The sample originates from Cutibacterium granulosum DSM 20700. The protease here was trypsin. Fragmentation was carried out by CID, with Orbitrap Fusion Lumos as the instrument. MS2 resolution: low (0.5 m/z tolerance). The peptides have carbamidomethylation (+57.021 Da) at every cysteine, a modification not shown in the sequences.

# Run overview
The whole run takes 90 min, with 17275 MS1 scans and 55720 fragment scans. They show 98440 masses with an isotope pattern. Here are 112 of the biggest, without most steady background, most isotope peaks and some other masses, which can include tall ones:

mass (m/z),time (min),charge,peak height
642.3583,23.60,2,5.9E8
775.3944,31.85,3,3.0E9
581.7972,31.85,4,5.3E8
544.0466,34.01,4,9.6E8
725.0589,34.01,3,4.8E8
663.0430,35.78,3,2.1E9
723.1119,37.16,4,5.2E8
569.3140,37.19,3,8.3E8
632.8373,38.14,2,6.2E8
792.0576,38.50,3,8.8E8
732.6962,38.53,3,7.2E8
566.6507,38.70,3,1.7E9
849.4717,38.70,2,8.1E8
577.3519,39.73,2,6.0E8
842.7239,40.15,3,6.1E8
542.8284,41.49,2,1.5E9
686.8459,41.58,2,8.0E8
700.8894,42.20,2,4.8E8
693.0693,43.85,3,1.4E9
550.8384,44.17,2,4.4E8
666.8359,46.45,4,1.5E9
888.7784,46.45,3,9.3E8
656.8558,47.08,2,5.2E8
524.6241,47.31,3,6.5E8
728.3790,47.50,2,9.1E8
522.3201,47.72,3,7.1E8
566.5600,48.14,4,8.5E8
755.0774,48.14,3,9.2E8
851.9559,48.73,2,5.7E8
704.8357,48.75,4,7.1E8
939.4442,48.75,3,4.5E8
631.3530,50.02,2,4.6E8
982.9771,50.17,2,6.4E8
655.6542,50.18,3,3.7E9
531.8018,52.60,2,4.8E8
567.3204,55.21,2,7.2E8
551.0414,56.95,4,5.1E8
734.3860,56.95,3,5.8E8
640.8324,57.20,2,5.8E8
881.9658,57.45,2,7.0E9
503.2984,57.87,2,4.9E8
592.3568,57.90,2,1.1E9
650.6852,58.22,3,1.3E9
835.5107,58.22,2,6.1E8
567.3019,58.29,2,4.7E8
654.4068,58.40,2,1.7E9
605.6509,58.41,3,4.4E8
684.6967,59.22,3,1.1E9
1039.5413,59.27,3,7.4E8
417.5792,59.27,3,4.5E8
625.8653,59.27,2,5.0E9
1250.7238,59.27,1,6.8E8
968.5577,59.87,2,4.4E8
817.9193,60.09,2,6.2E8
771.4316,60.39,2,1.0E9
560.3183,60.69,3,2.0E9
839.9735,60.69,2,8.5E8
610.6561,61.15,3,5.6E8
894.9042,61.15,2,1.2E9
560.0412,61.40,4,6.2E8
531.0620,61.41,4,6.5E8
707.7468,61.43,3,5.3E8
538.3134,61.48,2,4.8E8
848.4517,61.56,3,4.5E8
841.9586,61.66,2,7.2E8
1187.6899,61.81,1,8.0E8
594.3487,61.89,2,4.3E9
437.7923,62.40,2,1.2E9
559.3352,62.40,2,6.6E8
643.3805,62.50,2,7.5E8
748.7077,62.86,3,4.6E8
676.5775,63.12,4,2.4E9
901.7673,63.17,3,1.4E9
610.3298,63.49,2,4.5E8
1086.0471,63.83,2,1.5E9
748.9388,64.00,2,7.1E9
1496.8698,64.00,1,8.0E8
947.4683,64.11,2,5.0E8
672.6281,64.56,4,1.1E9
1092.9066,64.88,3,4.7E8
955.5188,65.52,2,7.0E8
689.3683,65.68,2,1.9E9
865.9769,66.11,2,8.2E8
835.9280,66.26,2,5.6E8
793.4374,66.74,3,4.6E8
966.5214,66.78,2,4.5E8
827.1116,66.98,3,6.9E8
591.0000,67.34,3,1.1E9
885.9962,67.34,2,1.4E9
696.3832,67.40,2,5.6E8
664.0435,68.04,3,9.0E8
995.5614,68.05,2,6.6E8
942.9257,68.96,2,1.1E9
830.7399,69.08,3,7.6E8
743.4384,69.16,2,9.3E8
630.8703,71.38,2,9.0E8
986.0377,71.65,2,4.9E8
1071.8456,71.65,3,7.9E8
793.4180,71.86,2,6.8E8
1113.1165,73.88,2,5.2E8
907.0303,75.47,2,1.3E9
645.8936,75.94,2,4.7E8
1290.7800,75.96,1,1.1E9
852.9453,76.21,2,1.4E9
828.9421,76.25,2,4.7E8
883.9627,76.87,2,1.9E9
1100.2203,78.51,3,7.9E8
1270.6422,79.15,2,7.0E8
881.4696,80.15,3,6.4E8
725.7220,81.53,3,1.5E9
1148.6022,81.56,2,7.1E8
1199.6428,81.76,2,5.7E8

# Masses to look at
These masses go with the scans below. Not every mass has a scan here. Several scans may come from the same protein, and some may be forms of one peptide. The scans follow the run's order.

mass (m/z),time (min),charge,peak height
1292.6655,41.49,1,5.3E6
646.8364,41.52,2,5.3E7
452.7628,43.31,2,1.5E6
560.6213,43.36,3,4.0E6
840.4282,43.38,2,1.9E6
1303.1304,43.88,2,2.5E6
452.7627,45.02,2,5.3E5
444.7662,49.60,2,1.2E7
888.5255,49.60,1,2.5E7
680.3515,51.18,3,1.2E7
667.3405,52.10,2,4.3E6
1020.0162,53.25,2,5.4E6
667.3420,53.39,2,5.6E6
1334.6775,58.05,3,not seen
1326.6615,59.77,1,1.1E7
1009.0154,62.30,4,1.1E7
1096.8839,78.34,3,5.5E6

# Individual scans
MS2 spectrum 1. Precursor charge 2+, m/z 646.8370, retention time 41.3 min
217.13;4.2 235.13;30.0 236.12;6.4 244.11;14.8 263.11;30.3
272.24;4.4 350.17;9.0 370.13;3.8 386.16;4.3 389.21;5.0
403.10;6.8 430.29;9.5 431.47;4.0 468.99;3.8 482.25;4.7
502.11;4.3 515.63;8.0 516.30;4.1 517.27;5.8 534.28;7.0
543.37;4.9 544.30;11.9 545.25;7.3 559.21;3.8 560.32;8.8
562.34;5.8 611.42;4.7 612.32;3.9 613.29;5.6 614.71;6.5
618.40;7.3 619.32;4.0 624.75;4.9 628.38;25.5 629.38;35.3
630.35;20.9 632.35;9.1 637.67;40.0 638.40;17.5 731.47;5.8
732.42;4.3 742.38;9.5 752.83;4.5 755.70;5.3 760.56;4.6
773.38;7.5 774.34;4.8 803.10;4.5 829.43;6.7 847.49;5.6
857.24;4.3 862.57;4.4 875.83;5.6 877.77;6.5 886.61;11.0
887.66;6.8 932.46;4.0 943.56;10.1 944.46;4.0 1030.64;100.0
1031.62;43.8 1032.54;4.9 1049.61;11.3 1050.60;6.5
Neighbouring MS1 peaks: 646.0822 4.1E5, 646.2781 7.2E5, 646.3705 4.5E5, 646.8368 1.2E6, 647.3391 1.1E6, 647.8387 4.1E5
Top hit: YVSGGSVVNWPK
Reliability: very strong
From: Dolichol-phosphate mannosyltransferase (H641_01411, U1GNA6)
Fragment annotation: 244.11 -> y2 +PK; 430.29 -> y3 +W; 544.30 -> y4 +N; 742.38 -> y6 +VV; 829.43 -> y7 +S; 886.61 -> y8 +G; 943.56 -> y9 +G; 1030.64 -> y10 +S; 515.63 -> y10 2+; 263.11 -> b2 +YV; 350.17 -> b3 +S; 1049.61 -> b10; 389.21 -> b4-H2O; 632.35 -> b7-H2O; 731.47 -> b8-H2O; 235.13 -> a2; 637.67 -> p-H2O 2+; 887.66 -> y8 iso1; 944.46 -> y9 iso1; 1031.62 -> y10 iso1; 1050.60 -> b10 iso1

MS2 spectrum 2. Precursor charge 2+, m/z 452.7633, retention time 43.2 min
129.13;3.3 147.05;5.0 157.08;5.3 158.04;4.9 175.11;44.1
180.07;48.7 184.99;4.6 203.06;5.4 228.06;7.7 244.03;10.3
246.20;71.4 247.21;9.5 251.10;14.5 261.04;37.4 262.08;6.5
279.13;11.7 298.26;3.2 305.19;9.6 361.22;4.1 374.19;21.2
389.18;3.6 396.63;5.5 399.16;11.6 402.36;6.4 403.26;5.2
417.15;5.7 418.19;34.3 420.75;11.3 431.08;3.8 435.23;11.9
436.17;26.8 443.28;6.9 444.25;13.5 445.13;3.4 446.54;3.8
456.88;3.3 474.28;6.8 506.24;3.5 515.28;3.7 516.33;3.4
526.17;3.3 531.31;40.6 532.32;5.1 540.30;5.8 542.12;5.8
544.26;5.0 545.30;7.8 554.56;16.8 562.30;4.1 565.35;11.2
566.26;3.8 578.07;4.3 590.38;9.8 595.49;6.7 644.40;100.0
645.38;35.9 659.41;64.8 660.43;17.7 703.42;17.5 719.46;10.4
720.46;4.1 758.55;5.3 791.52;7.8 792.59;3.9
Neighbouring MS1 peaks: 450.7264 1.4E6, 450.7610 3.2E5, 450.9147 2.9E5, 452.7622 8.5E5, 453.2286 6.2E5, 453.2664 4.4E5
Top hit: LM(ox)LGIDVK
Reliability: very strong
From: Dolichol-phosphate mannosyltransferase (H641_01411, U1GNA6)
Fragment annotation: 147.05 -> y1 +K; 246.20 -> y2 +V; 361.22 -> y3 +D; 474.28 -> y4 +I; 531.31 -> y5 +G; 644.40 -> y6 +L; 791.52 -> y7 +M(ox); 261.04 -> b2 +LM(ox); 374.19 -> b3 +L; 544.26 -> b5 +GI; 659.41 -> b6 +D; 758.55 -> b7 +V; 129.13 -> y1-H2O; 532.32 -> y5 iso1; 645.38 -> y6 iso1; 660.43 -> b6 iso1; 792.59 -> y7 iso1

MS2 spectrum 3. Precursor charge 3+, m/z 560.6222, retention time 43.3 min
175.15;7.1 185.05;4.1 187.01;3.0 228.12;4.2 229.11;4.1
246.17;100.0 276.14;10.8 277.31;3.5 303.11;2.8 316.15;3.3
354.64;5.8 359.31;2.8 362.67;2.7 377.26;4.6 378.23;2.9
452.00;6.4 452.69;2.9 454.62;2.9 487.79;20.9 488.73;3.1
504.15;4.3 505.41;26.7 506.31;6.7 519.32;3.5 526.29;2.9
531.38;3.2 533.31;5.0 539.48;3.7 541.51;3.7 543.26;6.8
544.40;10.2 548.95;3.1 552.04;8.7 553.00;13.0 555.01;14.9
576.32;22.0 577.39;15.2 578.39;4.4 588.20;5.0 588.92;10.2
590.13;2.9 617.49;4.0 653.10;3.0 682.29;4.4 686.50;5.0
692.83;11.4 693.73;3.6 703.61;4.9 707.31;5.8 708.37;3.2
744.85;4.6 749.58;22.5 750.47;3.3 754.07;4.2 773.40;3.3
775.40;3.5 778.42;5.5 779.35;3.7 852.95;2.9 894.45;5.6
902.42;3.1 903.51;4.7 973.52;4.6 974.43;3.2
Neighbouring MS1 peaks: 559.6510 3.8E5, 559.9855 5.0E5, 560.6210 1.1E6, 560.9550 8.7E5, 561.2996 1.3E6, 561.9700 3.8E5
Top hit: MSKDIVVEAMAQTTR
Reliability: very strong
From: Dolichol-phosphate mannosyltransferase (H641_01411, U1GNA6)
Fragment annotation: 175.15 -> y1 +R; 276.14 -> y2 +T; 377.26 -> y3 +T; 505.41 -> y4 +Q; 576.32 -> y5 +A; 707.31 -> y6 +M; 778.42 -> y7 +A; 773.40 -> b7; 902.42 -> b8 +E; 973.52 -> b9 +A; 553.00 -> b10 2+ +M; 555.01 -> p-H2O 3+; 506.31 -> y4 iso1; 708.37 -> y6 iso1; 974.43 -> b9 iso1

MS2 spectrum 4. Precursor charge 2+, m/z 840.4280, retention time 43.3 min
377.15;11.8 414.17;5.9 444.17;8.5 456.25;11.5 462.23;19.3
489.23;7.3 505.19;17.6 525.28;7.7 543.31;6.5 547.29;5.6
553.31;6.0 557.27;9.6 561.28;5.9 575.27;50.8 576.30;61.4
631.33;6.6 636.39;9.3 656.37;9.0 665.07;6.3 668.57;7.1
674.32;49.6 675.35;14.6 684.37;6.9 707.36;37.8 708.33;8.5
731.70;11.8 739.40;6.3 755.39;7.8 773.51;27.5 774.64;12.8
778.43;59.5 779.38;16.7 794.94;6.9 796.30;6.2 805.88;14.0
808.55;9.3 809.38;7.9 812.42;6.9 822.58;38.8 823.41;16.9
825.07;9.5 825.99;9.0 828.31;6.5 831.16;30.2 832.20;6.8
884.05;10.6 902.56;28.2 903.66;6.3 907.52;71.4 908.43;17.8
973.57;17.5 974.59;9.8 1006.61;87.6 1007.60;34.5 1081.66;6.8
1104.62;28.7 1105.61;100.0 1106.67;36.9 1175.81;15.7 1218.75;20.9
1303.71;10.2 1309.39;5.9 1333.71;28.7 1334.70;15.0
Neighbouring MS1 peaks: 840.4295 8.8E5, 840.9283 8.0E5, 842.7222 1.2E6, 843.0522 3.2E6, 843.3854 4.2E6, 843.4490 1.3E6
Same neutral mass as scan 3, in a different charge state and at about the same time. The peaks in common include that scan's b7, b8, b9, y3, y4, y5, y6 and y7.
Top hit: MSKDIVVEAMAQTTR
Reliability: very strong
From: Dolichol-phosphate mannosyltransferase (H641_01411, U1GNA6)
Fragment annotation: 377.15 -> y3 +TTR; 505.19 -> y4 +Q; 576.30 -> y5 +A; 707.36 -> y6 +M; 778.43 -> y7 +A; 907.52 -> y8 +E; 1006.61 -> y9 +V; 1105.61 -> y10 +V; 1218.75 -> y11 +I; 1333.71 -> y12 +D; 731.70 -> y13 2+ +K; 462.23 -> b4; 575.27 -> b5 +I; 674.32 -> b6 +V; 773.51 -> b7 +V; 902.56 -> b8 +E; 973.57 -> b9 +A; 1104.62 -> b10 +M; 1303.71 -> b12 +AQ; 444.17 -> b4-H2O; 557.27 -> b5-H2O; 656.37 -> b6-H2O; 755.39 -> b7-H2O; 547.29 -> a5; 831.16 -> p-H2O 2+; 675.35 -> b6 iso1; 708.33 -> y6 iso1; 774.64 -> b7 iso1; 779.38 -> y7 iso1; 903.66 -> b8 iso1; 908.43 -> y8 iso1; 974.59 -> b9 iso1; 1007.60 -> y9 iso1; 1106.67 -> y10 iso1; 1334.70 -> y12 iso1

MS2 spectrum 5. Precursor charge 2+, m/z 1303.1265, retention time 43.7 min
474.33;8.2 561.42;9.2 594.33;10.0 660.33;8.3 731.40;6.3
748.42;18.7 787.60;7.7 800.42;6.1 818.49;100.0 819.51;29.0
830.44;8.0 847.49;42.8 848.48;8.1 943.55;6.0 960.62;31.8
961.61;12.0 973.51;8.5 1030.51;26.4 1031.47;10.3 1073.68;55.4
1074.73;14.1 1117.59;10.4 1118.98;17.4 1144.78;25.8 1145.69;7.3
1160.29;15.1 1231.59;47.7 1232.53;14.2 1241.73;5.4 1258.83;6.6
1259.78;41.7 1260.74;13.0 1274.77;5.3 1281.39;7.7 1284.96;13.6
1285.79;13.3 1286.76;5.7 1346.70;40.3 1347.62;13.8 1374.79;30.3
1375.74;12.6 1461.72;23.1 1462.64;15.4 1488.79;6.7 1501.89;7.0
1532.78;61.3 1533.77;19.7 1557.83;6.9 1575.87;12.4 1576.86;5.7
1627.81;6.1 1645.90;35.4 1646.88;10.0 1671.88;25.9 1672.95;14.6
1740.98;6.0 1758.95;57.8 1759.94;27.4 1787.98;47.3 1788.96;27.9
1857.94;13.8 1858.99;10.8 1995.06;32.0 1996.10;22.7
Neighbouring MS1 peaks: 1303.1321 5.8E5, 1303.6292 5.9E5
Top hit: TANPQVHVLIADDNSPDGTGEIADR
Reliability: very strong
From: Dolichol-phosphate mannosyltransferase (H641_01411, U1GNA6)
Fragment annotation: 474.33 -> y4; 660.33 -> y6 +GE; 818.49 -> y8 +GT; 1030.51 -> y10 +PD; 1117.59 -> y11 +S; 1231.59 -> y12 +N; 1346.70 -> y13 +D; 1461.72 -> y14 +D; 1532.78 -> y15 +A; 1645.90 -> y16 +I; 1758.95 -> y17 +L; 1857.94 -> y18 +V; 1995.06 -> y19 +H; 1160.29 -> y22 2+ +PQV; 748.42 -> b7; 847.49 -> b8 +V; 960.62 -> b9 +L; 1073.68 -> b10 +I; 1144.78 -> b11 +A; 1259.78 -> b12 +D; 1374.79 -> b13 +D; 1488.79 -> b14 +N; 1575.87 -> b15 +S; 1672.95 -> b16 +P; 1787.98 -> b17 +D; 973.51 -> b19 2+ +GT; 800.42 -> y8-H2O; 1627.81 -> y16-H2O; 1740.98 -> y17-H2O; 594.33 -> b6-NH3; 731.40 -> b7-NH3; 830.44 -> b8-NH3; 943.55 -> b9-NH3; 1241.73 -> b12-H2O; 1557.83 -> b15-H2O; 848.48 -> b8 iso1; 961.61 -> b9 iso1; 1031.47 -> y10 iso1; 1074.73 -> b10 iso1; 1145.69 -> b11 iso1; 1232.53 -> y12 iso1; 1260.74 -> b12 iso1; 1347.62 -> y13 iso1; 1375.74 -> b13 iso1; 1462.64 -> y14 iso1; 1533.77 -> y15 iso1; 1576.86 -> b15 iso1; 1646.88 -> y16 iso1; 1759.94 -> y17 iso1; 1788.96 -> b17 iso1; 1858.99 -> y18 iso1; 1996.10 -> y19 iso1

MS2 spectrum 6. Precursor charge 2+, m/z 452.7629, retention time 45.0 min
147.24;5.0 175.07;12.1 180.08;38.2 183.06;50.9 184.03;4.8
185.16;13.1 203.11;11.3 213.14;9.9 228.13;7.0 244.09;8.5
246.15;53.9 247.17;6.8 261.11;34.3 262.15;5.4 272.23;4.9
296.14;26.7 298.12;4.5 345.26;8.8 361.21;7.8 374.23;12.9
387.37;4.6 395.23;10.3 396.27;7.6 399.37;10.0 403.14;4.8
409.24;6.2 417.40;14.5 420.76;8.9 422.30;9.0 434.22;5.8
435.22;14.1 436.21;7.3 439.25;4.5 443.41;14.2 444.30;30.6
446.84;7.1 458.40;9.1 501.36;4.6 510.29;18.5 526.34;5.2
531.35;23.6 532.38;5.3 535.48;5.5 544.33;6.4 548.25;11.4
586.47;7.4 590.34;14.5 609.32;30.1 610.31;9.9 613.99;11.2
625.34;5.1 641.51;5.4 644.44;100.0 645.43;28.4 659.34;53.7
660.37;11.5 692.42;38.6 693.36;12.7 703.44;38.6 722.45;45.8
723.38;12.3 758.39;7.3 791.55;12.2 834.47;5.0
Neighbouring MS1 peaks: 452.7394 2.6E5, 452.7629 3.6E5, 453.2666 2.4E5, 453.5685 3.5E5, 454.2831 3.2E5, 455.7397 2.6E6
Same precursor as scan 2, but 2 min later. The peaks in common include that scan's b6, b7, y1, y2, y3, y5, y6 and y7.
Top hit: LM(ox)LGIDVK
Reliability: very strong
From: Dolichol-phosphate mannosyltransferase (H641_01411, U1GNA6)
Fragment annotation: 147.24 -> y1 +K; 246.15 -> y2 +V; 361.21 -> y3 +D; 531.35 -> y5 +GI; 644.44 -> y6 +L; 791.55 -> y7 +M(ox); 261.11 -> b2 +LM(ox); 374.23 -> b3 +L; 544.33 -> b5 +GI; 659.34 -> b6 +D; 758.39 -> b7 +V; 228.13 -> y2-H2O; 526.34 -> b5-H2O; 532.38 -> y5 iso1; 645.43 -> y6 iso1; 660.37 -> b6 iso1

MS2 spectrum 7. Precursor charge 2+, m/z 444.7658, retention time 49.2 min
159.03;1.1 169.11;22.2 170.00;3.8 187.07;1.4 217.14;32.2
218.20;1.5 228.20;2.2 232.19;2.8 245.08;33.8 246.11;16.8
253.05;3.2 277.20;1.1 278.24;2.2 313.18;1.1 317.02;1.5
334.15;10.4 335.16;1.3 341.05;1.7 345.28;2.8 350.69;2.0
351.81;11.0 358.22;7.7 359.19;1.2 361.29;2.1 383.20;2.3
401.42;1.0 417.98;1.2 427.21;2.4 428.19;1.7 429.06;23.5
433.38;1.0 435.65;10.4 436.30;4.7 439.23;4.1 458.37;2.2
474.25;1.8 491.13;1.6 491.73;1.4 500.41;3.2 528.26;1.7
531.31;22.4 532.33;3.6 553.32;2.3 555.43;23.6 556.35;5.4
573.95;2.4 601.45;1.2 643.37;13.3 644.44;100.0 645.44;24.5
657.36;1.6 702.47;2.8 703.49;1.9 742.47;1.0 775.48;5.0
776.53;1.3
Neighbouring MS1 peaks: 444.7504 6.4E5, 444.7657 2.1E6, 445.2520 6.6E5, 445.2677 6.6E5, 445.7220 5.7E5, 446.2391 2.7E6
Against scan 6, this peptide measures about 15.99 Da lighter. The peaks in common include that scan's y3, y5 and y6. Shifted by that mass: scan 6's b2 to 245.08, b3 to 358.22, b6 to 643.37, y7 to 775.48.
Top hit: LMLGIDVK
Reliability: very strong
From: Dolichol-phosphate mannosyltransferase (H641_01411, U1GNA6)
Fragment annotation: 361.29 -> y3 +DVK; 531.31 -> y5 +GI; 644.44 -> y6 +L; 775.48 -> y7 +M; 245.08 -> b2 +LM; 358.22 -> b3 +L; 643.37 -> b6 +GID; 228.20 -> y2-H2O; 217.14 -> a2; 500.41 -> a5; 435.65 -> p-H2O 2+; 359.19 -> b3 iso1; 532.33 -> y5 iso1; 645.44 -> y6 iso1; 776.53 -> y7 iso1

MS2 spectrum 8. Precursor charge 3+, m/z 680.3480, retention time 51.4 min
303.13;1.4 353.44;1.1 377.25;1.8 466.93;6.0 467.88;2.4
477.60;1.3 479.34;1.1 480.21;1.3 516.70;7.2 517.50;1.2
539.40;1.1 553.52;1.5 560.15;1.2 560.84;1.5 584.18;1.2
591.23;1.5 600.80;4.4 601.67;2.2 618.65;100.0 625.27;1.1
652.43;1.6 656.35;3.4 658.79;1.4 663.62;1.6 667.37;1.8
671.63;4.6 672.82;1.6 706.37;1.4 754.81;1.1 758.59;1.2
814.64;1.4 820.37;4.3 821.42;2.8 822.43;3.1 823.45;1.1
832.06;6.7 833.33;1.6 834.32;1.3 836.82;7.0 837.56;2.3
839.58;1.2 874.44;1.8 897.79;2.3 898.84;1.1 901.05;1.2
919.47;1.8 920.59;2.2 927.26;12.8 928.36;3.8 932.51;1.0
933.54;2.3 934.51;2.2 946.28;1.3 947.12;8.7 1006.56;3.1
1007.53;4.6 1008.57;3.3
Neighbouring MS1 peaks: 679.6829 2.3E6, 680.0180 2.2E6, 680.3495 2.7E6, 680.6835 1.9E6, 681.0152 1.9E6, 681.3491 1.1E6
Top hit: GASKM(ox)SKDIVVEAMAQTTR
Reliability: strong
From: Dolichol-phosphate mannosyltransferase (H641_01411, U1GNA6)
Fragment annotation: 1006.56 -> y9; 832.06 -> b16 2+; 947.12 -> y17-H2O 2+

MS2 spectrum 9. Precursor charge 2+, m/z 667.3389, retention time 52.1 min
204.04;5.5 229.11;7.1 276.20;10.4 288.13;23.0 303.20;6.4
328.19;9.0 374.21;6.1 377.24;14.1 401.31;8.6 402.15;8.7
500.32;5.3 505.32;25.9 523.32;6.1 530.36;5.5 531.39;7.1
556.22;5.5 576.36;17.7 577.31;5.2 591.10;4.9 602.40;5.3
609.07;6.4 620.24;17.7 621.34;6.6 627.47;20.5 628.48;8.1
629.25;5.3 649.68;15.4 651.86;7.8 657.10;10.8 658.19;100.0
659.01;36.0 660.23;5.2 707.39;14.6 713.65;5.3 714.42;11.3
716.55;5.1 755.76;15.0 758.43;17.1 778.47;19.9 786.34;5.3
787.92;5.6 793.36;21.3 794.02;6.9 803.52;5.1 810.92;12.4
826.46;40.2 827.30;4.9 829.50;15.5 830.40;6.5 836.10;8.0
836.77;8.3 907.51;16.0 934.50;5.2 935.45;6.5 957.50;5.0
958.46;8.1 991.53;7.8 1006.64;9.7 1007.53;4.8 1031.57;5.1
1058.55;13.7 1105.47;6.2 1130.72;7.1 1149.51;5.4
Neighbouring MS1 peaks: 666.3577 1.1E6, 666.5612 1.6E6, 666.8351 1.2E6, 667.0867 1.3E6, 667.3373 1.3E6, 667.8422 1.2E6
Against scan 4, this peptide measures about 346.18 Da lighter. The peaks in common include scan 4's y3, y4, y5, y6, y7, y8 and y9. Moved by the same mass: that scan's b5 to 229.11 (b2 here), b6 to 328.19 (b3 here), b8 to 556.22 (b5 here), b9 to 627.47 (b6 here), b10 to 758.43 (b7 here).
Top hit: DIVVEAMAQTTR
Reliability: strong
From: Dolichol-phosphate mannosyltransferase (H641_01411, U1GNA6)
Fragment annotation: 276.20 -> y2 +TR; 377.24 -> y3 +T; 505.32 -> y4 +Q; 576.36 -> y5 +A; 707.39 -> y6 +M; 778.47 -> y7 +A; 907.51 -> y8 +E; 1006.64 -> y9 +V; 229.11 -> b2 +DI; 328.19 -> b3 +V; 556.22 -> b5 +VE; 627.47 -> b6 +A; 758.43 -> b7 +M; 829.50 -> b8 +A; 957.50 -> b9 +Q; 1058.55 -> b10 +T; 658.19 -> p-H2O 2+; 577.31 -> y5 iso1; 628.48 -> b6 iso1; 830.40 -> b8 iso1; 1007.53 -> y9 iso1

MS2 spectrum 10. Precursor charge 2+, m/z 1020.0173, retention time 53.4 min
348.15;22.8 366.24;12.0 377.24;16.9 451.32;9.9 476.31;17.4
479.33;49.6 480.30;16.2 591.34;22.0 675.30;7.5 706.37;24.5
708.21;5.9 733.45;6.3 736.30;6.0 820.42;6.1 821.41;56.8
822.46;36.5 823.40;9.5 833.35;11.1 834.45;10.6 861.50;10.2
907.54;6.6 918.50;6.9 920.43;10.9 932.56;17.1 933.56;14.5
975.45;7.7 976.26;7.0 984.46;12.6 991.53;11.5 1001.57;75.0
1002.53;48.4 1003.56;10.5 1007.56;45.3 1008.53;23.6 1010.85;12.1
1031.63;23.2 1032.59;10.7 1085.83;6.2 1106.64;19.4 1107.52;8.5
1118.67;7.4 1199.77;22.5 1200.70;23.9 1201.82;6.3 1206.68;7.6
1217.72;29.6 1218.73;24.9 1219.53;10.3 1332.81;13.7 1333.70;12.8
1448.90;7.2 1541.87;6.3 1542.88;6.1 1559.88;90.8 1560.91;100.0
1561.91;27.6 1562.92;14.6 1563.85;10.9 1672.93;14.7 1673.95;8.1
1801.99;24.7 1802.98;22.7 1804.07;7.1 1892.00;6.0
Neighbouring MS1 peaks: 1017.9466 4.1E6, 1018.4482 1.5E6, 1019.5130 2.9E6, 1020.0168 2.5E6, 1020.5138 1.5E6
Against scan 4, the neutral mass is about 359.18 Da heavier. Recurring here: scan 4's y3 and y8. Moved by the same mass: that scan's b4 to 821.41 (b8 here), b9 to 1332.81 (b13 here).
Top hit: GASKM(ox)SKDIVVEAMAQTTR
Reliability: strong
From: Dolichol-phosphate mannosyltransferase (H641_01411, U1GNA6)
Fragment annotation: 377.24 -> y3 +TTR; 907.54 -> y8; 991.53 -> y18 2+; 706.37 -> b7; 821.41 -> b8 +D; 1332.81 -> b13; 1200.70 -> y11-H2O; 1010.85 -> p-H2O 2+; 822.46 -> b8 iso1; 1201.82 -> y11-H2O iso1

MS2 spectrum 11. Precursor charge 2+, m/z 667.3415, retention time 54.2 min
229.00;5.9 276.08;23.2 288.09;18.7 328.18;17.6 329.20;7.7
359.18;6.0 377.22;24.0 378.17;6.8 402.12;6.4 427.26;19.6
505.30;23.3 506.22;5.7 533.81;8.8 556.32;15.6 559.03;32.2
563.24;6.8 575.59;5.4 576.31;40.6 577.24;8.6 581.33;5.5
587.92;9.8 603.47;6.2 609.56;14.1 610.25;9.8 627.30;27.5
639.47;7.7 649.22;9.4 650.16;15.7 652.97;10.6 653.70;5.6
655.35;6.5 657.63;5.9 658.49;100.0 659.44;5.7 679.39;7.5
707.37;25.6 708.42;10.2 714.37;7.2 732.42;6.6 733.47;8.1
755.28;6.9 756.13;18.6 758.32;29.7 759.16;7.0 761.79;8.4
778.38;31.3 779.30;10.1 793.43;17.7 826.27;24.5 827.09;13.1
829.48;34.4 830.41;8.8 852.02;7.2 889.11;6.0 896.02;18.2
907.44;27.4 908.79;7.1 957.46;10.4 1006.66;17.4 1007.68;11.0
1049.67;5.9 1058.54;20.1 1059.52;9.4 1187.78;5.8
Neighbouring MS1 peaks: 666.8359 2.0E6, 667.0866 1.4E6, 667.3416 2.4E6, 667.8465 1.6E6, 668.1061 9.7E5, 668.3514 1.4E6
The same precursor as scan 9, but 2 min later. The peaks in common include scan 9's b10, y2, y3, y4, y5, y6, y7 and y8.
Top hit: DIVVEAMAQTTR
Reliability: very strong
From: Dolichol-phosphate mannosyltransferase (H641_01411, U1GNA6)
Fragment annotation: 276.08 -> y2 +TR; 377.22 -> y3 +T; 505.30 -> y4 +Q; 576.31 -> y5 +A; 707.37 -> y6 +M; 778.38 -> y7 +A; 907.44 -> y8 +E; 229.00 -> b2 +DI; 328.18 -> b3 +V; 427.26 -> b4 +V; 556.32 -> b5 +E; 627.30 -> b6 +A; 758.32 -> b7 +M; 829.48 -> b8 +A; 957.46 -> b9 +Q; 1058.54 -> b10 +T; 359.18 -> y3-H2O; 658.49 -> p-H2O 2+; 378.17 -> y3 iso1; 506.22 -> y4 iso1; 577.24 -> y5 iso1; 708.42 -> y6 iso1; 759.16 -> b7 iso1; 779.30 -> y7 iso1; 830.41 -> b8 iso1; 1059.52 -> b10 iso1

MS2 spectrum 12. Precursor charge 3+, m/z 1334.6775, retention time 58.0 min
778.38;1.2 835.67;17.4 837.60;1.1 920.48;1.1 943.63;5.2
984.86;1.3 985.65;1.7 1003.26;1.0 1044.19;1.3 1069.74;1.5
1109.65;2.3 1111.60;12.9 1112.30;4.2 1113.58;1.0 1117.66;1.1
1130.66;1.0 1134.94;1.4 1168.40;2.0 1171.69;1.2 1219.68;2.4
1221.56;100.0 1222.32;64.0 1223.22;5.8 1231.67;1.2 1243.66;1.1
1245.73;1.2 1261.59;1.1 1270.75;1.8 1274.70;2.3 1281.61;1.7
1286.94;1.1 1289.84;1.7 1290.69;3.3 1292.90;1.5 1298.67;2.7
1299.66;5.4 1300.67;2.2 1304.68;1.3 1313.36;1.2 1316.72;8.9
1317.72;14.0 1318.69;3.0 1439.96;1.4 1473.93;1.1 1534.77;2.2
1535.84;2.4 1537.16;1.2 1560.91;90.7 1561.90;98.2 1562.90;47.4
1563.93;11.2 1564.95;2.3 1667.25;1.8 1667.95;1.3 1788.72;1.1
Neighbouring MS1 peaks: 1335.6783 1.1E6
Top hit: no reliable match

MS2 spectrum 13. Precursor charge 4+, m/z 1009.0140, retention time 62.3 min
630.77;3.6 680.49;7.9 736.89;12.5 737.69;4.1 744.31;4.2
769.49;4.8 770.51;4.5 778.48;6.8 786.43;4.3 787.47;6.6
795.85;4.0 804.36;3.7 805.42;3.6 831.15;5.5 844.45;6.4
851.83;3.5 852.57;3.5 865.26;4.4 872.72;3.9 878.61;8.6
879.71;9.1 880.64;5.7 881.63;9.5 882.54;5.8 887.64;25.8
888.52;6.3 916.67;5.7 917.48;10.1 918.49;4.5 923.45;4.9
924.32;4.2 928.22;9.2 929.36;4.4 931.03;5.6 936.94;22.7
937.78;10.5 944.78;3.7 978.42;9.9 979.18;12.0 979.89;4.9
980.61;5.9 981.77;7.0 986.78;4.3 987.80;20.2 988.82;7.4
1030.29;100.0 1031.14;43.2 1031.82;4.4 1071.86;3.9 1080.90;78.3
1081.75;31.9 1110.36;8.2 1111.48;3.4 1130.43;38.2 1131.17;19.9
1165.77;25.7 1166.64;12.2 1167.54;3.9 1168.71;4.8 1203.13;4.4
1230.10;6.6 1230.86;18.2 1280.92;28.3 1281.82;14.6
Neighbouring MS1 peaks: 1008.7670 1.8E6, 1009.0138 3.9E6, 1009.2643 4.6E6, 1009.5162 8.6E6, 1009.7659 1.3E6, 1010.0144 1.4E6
Top hit: unassigned

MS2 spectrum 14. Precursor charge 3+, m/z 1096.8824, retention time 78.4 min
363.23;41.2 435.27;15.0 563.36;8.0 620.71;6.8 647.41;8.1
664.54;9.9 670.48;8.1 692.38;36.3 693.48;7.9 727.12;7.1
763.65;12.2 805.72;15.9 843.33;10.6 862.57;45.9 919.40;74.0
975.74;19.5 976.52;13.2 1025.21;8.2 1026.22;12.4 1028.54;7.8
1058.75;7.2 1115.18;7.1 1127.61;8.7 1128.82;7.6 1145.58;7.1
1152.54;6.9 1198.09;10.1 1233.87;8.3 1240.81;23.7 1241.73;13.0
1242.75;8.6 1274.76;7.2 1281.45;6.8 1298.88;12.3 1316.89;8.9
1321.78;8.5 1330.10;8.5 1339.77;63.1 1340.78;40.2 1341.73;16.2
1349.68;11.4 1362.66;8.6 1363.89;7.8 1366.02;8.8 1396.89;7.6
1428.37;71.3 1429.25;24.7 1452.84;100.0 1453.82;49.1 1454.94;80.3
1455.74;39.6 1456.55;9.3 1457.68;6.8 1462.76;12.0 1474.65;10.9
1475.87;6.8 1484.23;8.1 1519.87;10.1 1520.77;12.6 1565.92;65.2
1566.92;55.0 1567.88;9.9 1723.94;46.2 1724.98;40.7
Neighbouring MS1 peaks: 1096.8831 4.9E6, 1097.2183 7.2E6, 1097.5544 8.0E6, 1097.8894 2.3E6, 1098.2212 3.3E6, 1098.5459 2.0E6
Top hit: AGEPMGADLGEVLVIIPTYNEAENIETVTSR
Reliability: strong
From: Dolichol-phosphate mannosyltransferase (H641_01411, U1GNA6)
Fragment annotation: 363.23 -> y3 +TSR; 563.36 -> y5 +TV; 692.38 -> y6 +E; 805.72 -> y7 +I; 1362.66 -> y12; 763.65 -> y13 2+ +Y; 1723.94 -> y15 +PT; 862.57 -> y15 2+; 975.74 -> y17 2+ +II; 1025.21 -> y18 2+ +V; 1028.54 -> b11; 1127.61 -> b12 +V; 1240.81 -> b13 +L; 1339.77 -> b14 +V; 670.48 -> b14 2+; 1452.84 -> b15 +I; 727.12 -> b15 2+; 1565.92 -> b16 +I; 1321.78 -> b14-H2O; 1233.87 -> b24-H2O 2+; 1454.94 -> b28-H2O 2+; 919.40 -> y8 or y16 2+; 693.48 -> y6 iso1; 1241.73 -> b13 iso1; 1340.78 -> b14 iso1; 1453.82 -> b15 iso1; 1566.92 -> b16 iso1; 1724.98 -> y15 iso1

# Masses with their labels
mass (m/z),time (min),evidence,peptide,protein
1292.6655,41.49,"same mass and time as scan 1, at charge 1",YVSGGSVVNWPK,Dolichol-phosphate mannosyltransferase (U1GNA6)
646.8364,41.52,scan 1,YVSGGSVVNWPK,Dolichol-phosphate mannosyltransferase (U1GNA6)
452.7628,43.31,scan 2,LM(ox)LGIDVK,Dolichol-phosphate mannosyltransferase (U1GNA6)
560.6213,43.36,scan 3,MSKDIVVEAMAQTTR,Dolichol-phosphate mannosyltransferase (U1GNA6)
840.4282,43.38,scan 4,MSKDIVVEAMAQTTR,Dolichol-phosphate mannosyltransferase (U1GNA6)
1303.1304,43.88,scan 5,TANPQVHVLIADDNSPDGTGEIADR,Dolichol-phosphate mannosyltransferase (U1GNA6)
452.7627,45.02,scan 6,LM(ox)LGIDVK,Dolichol-phosphate mannosyltransferase (U1GNA6)
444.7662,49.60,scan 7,LMLGIDVK,Dolichol-phosphate mannosyltransferase (U1GNA6)
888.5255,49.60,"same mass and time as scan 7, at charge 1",LMLGIDVK,Dolichol-phosphate mannosyltransferase (U1GNA6)
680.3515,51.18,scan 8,GASKM(ox)SKDIVVEAMAQTTR,Dolichol-phosphate mannosyltransferase (U1GNA6)
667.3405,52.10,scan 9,DIVVEAMAQTTR,Dolichol-phosphate mannosyltransferase (U1GNA6)
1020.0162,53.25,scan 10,GASKM(ox)SKDIVVEAMAQTTR,Dolichol-phosphate mannosyltransferase (U1GNA6)
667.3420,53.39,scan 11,DIVVEAMAQTTR,Dolichol-phosphate mannosyltransferase (U1GNA6)
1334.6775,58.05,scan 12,unknown,-
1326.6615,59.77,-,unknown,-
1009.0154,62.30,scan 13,unknown,-
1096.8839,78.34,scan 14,AGEPMGADLGEVLVIIPTYNEAENIETVTSR,Dolichol-phosphate mannosyltransferase (U1GNA6)

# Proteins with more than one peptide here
- Scans 1, 2, 3, 4, 5, 6, 7, 8, 9, 10, 11 and 14: 7 peptides of Dolichol-phosphate mannosyltransferase (H641_01411, U1GNA6). These scans cover residues 2-32, 35-59, 129-140, 155-162 and 219-237 of its 267 residues.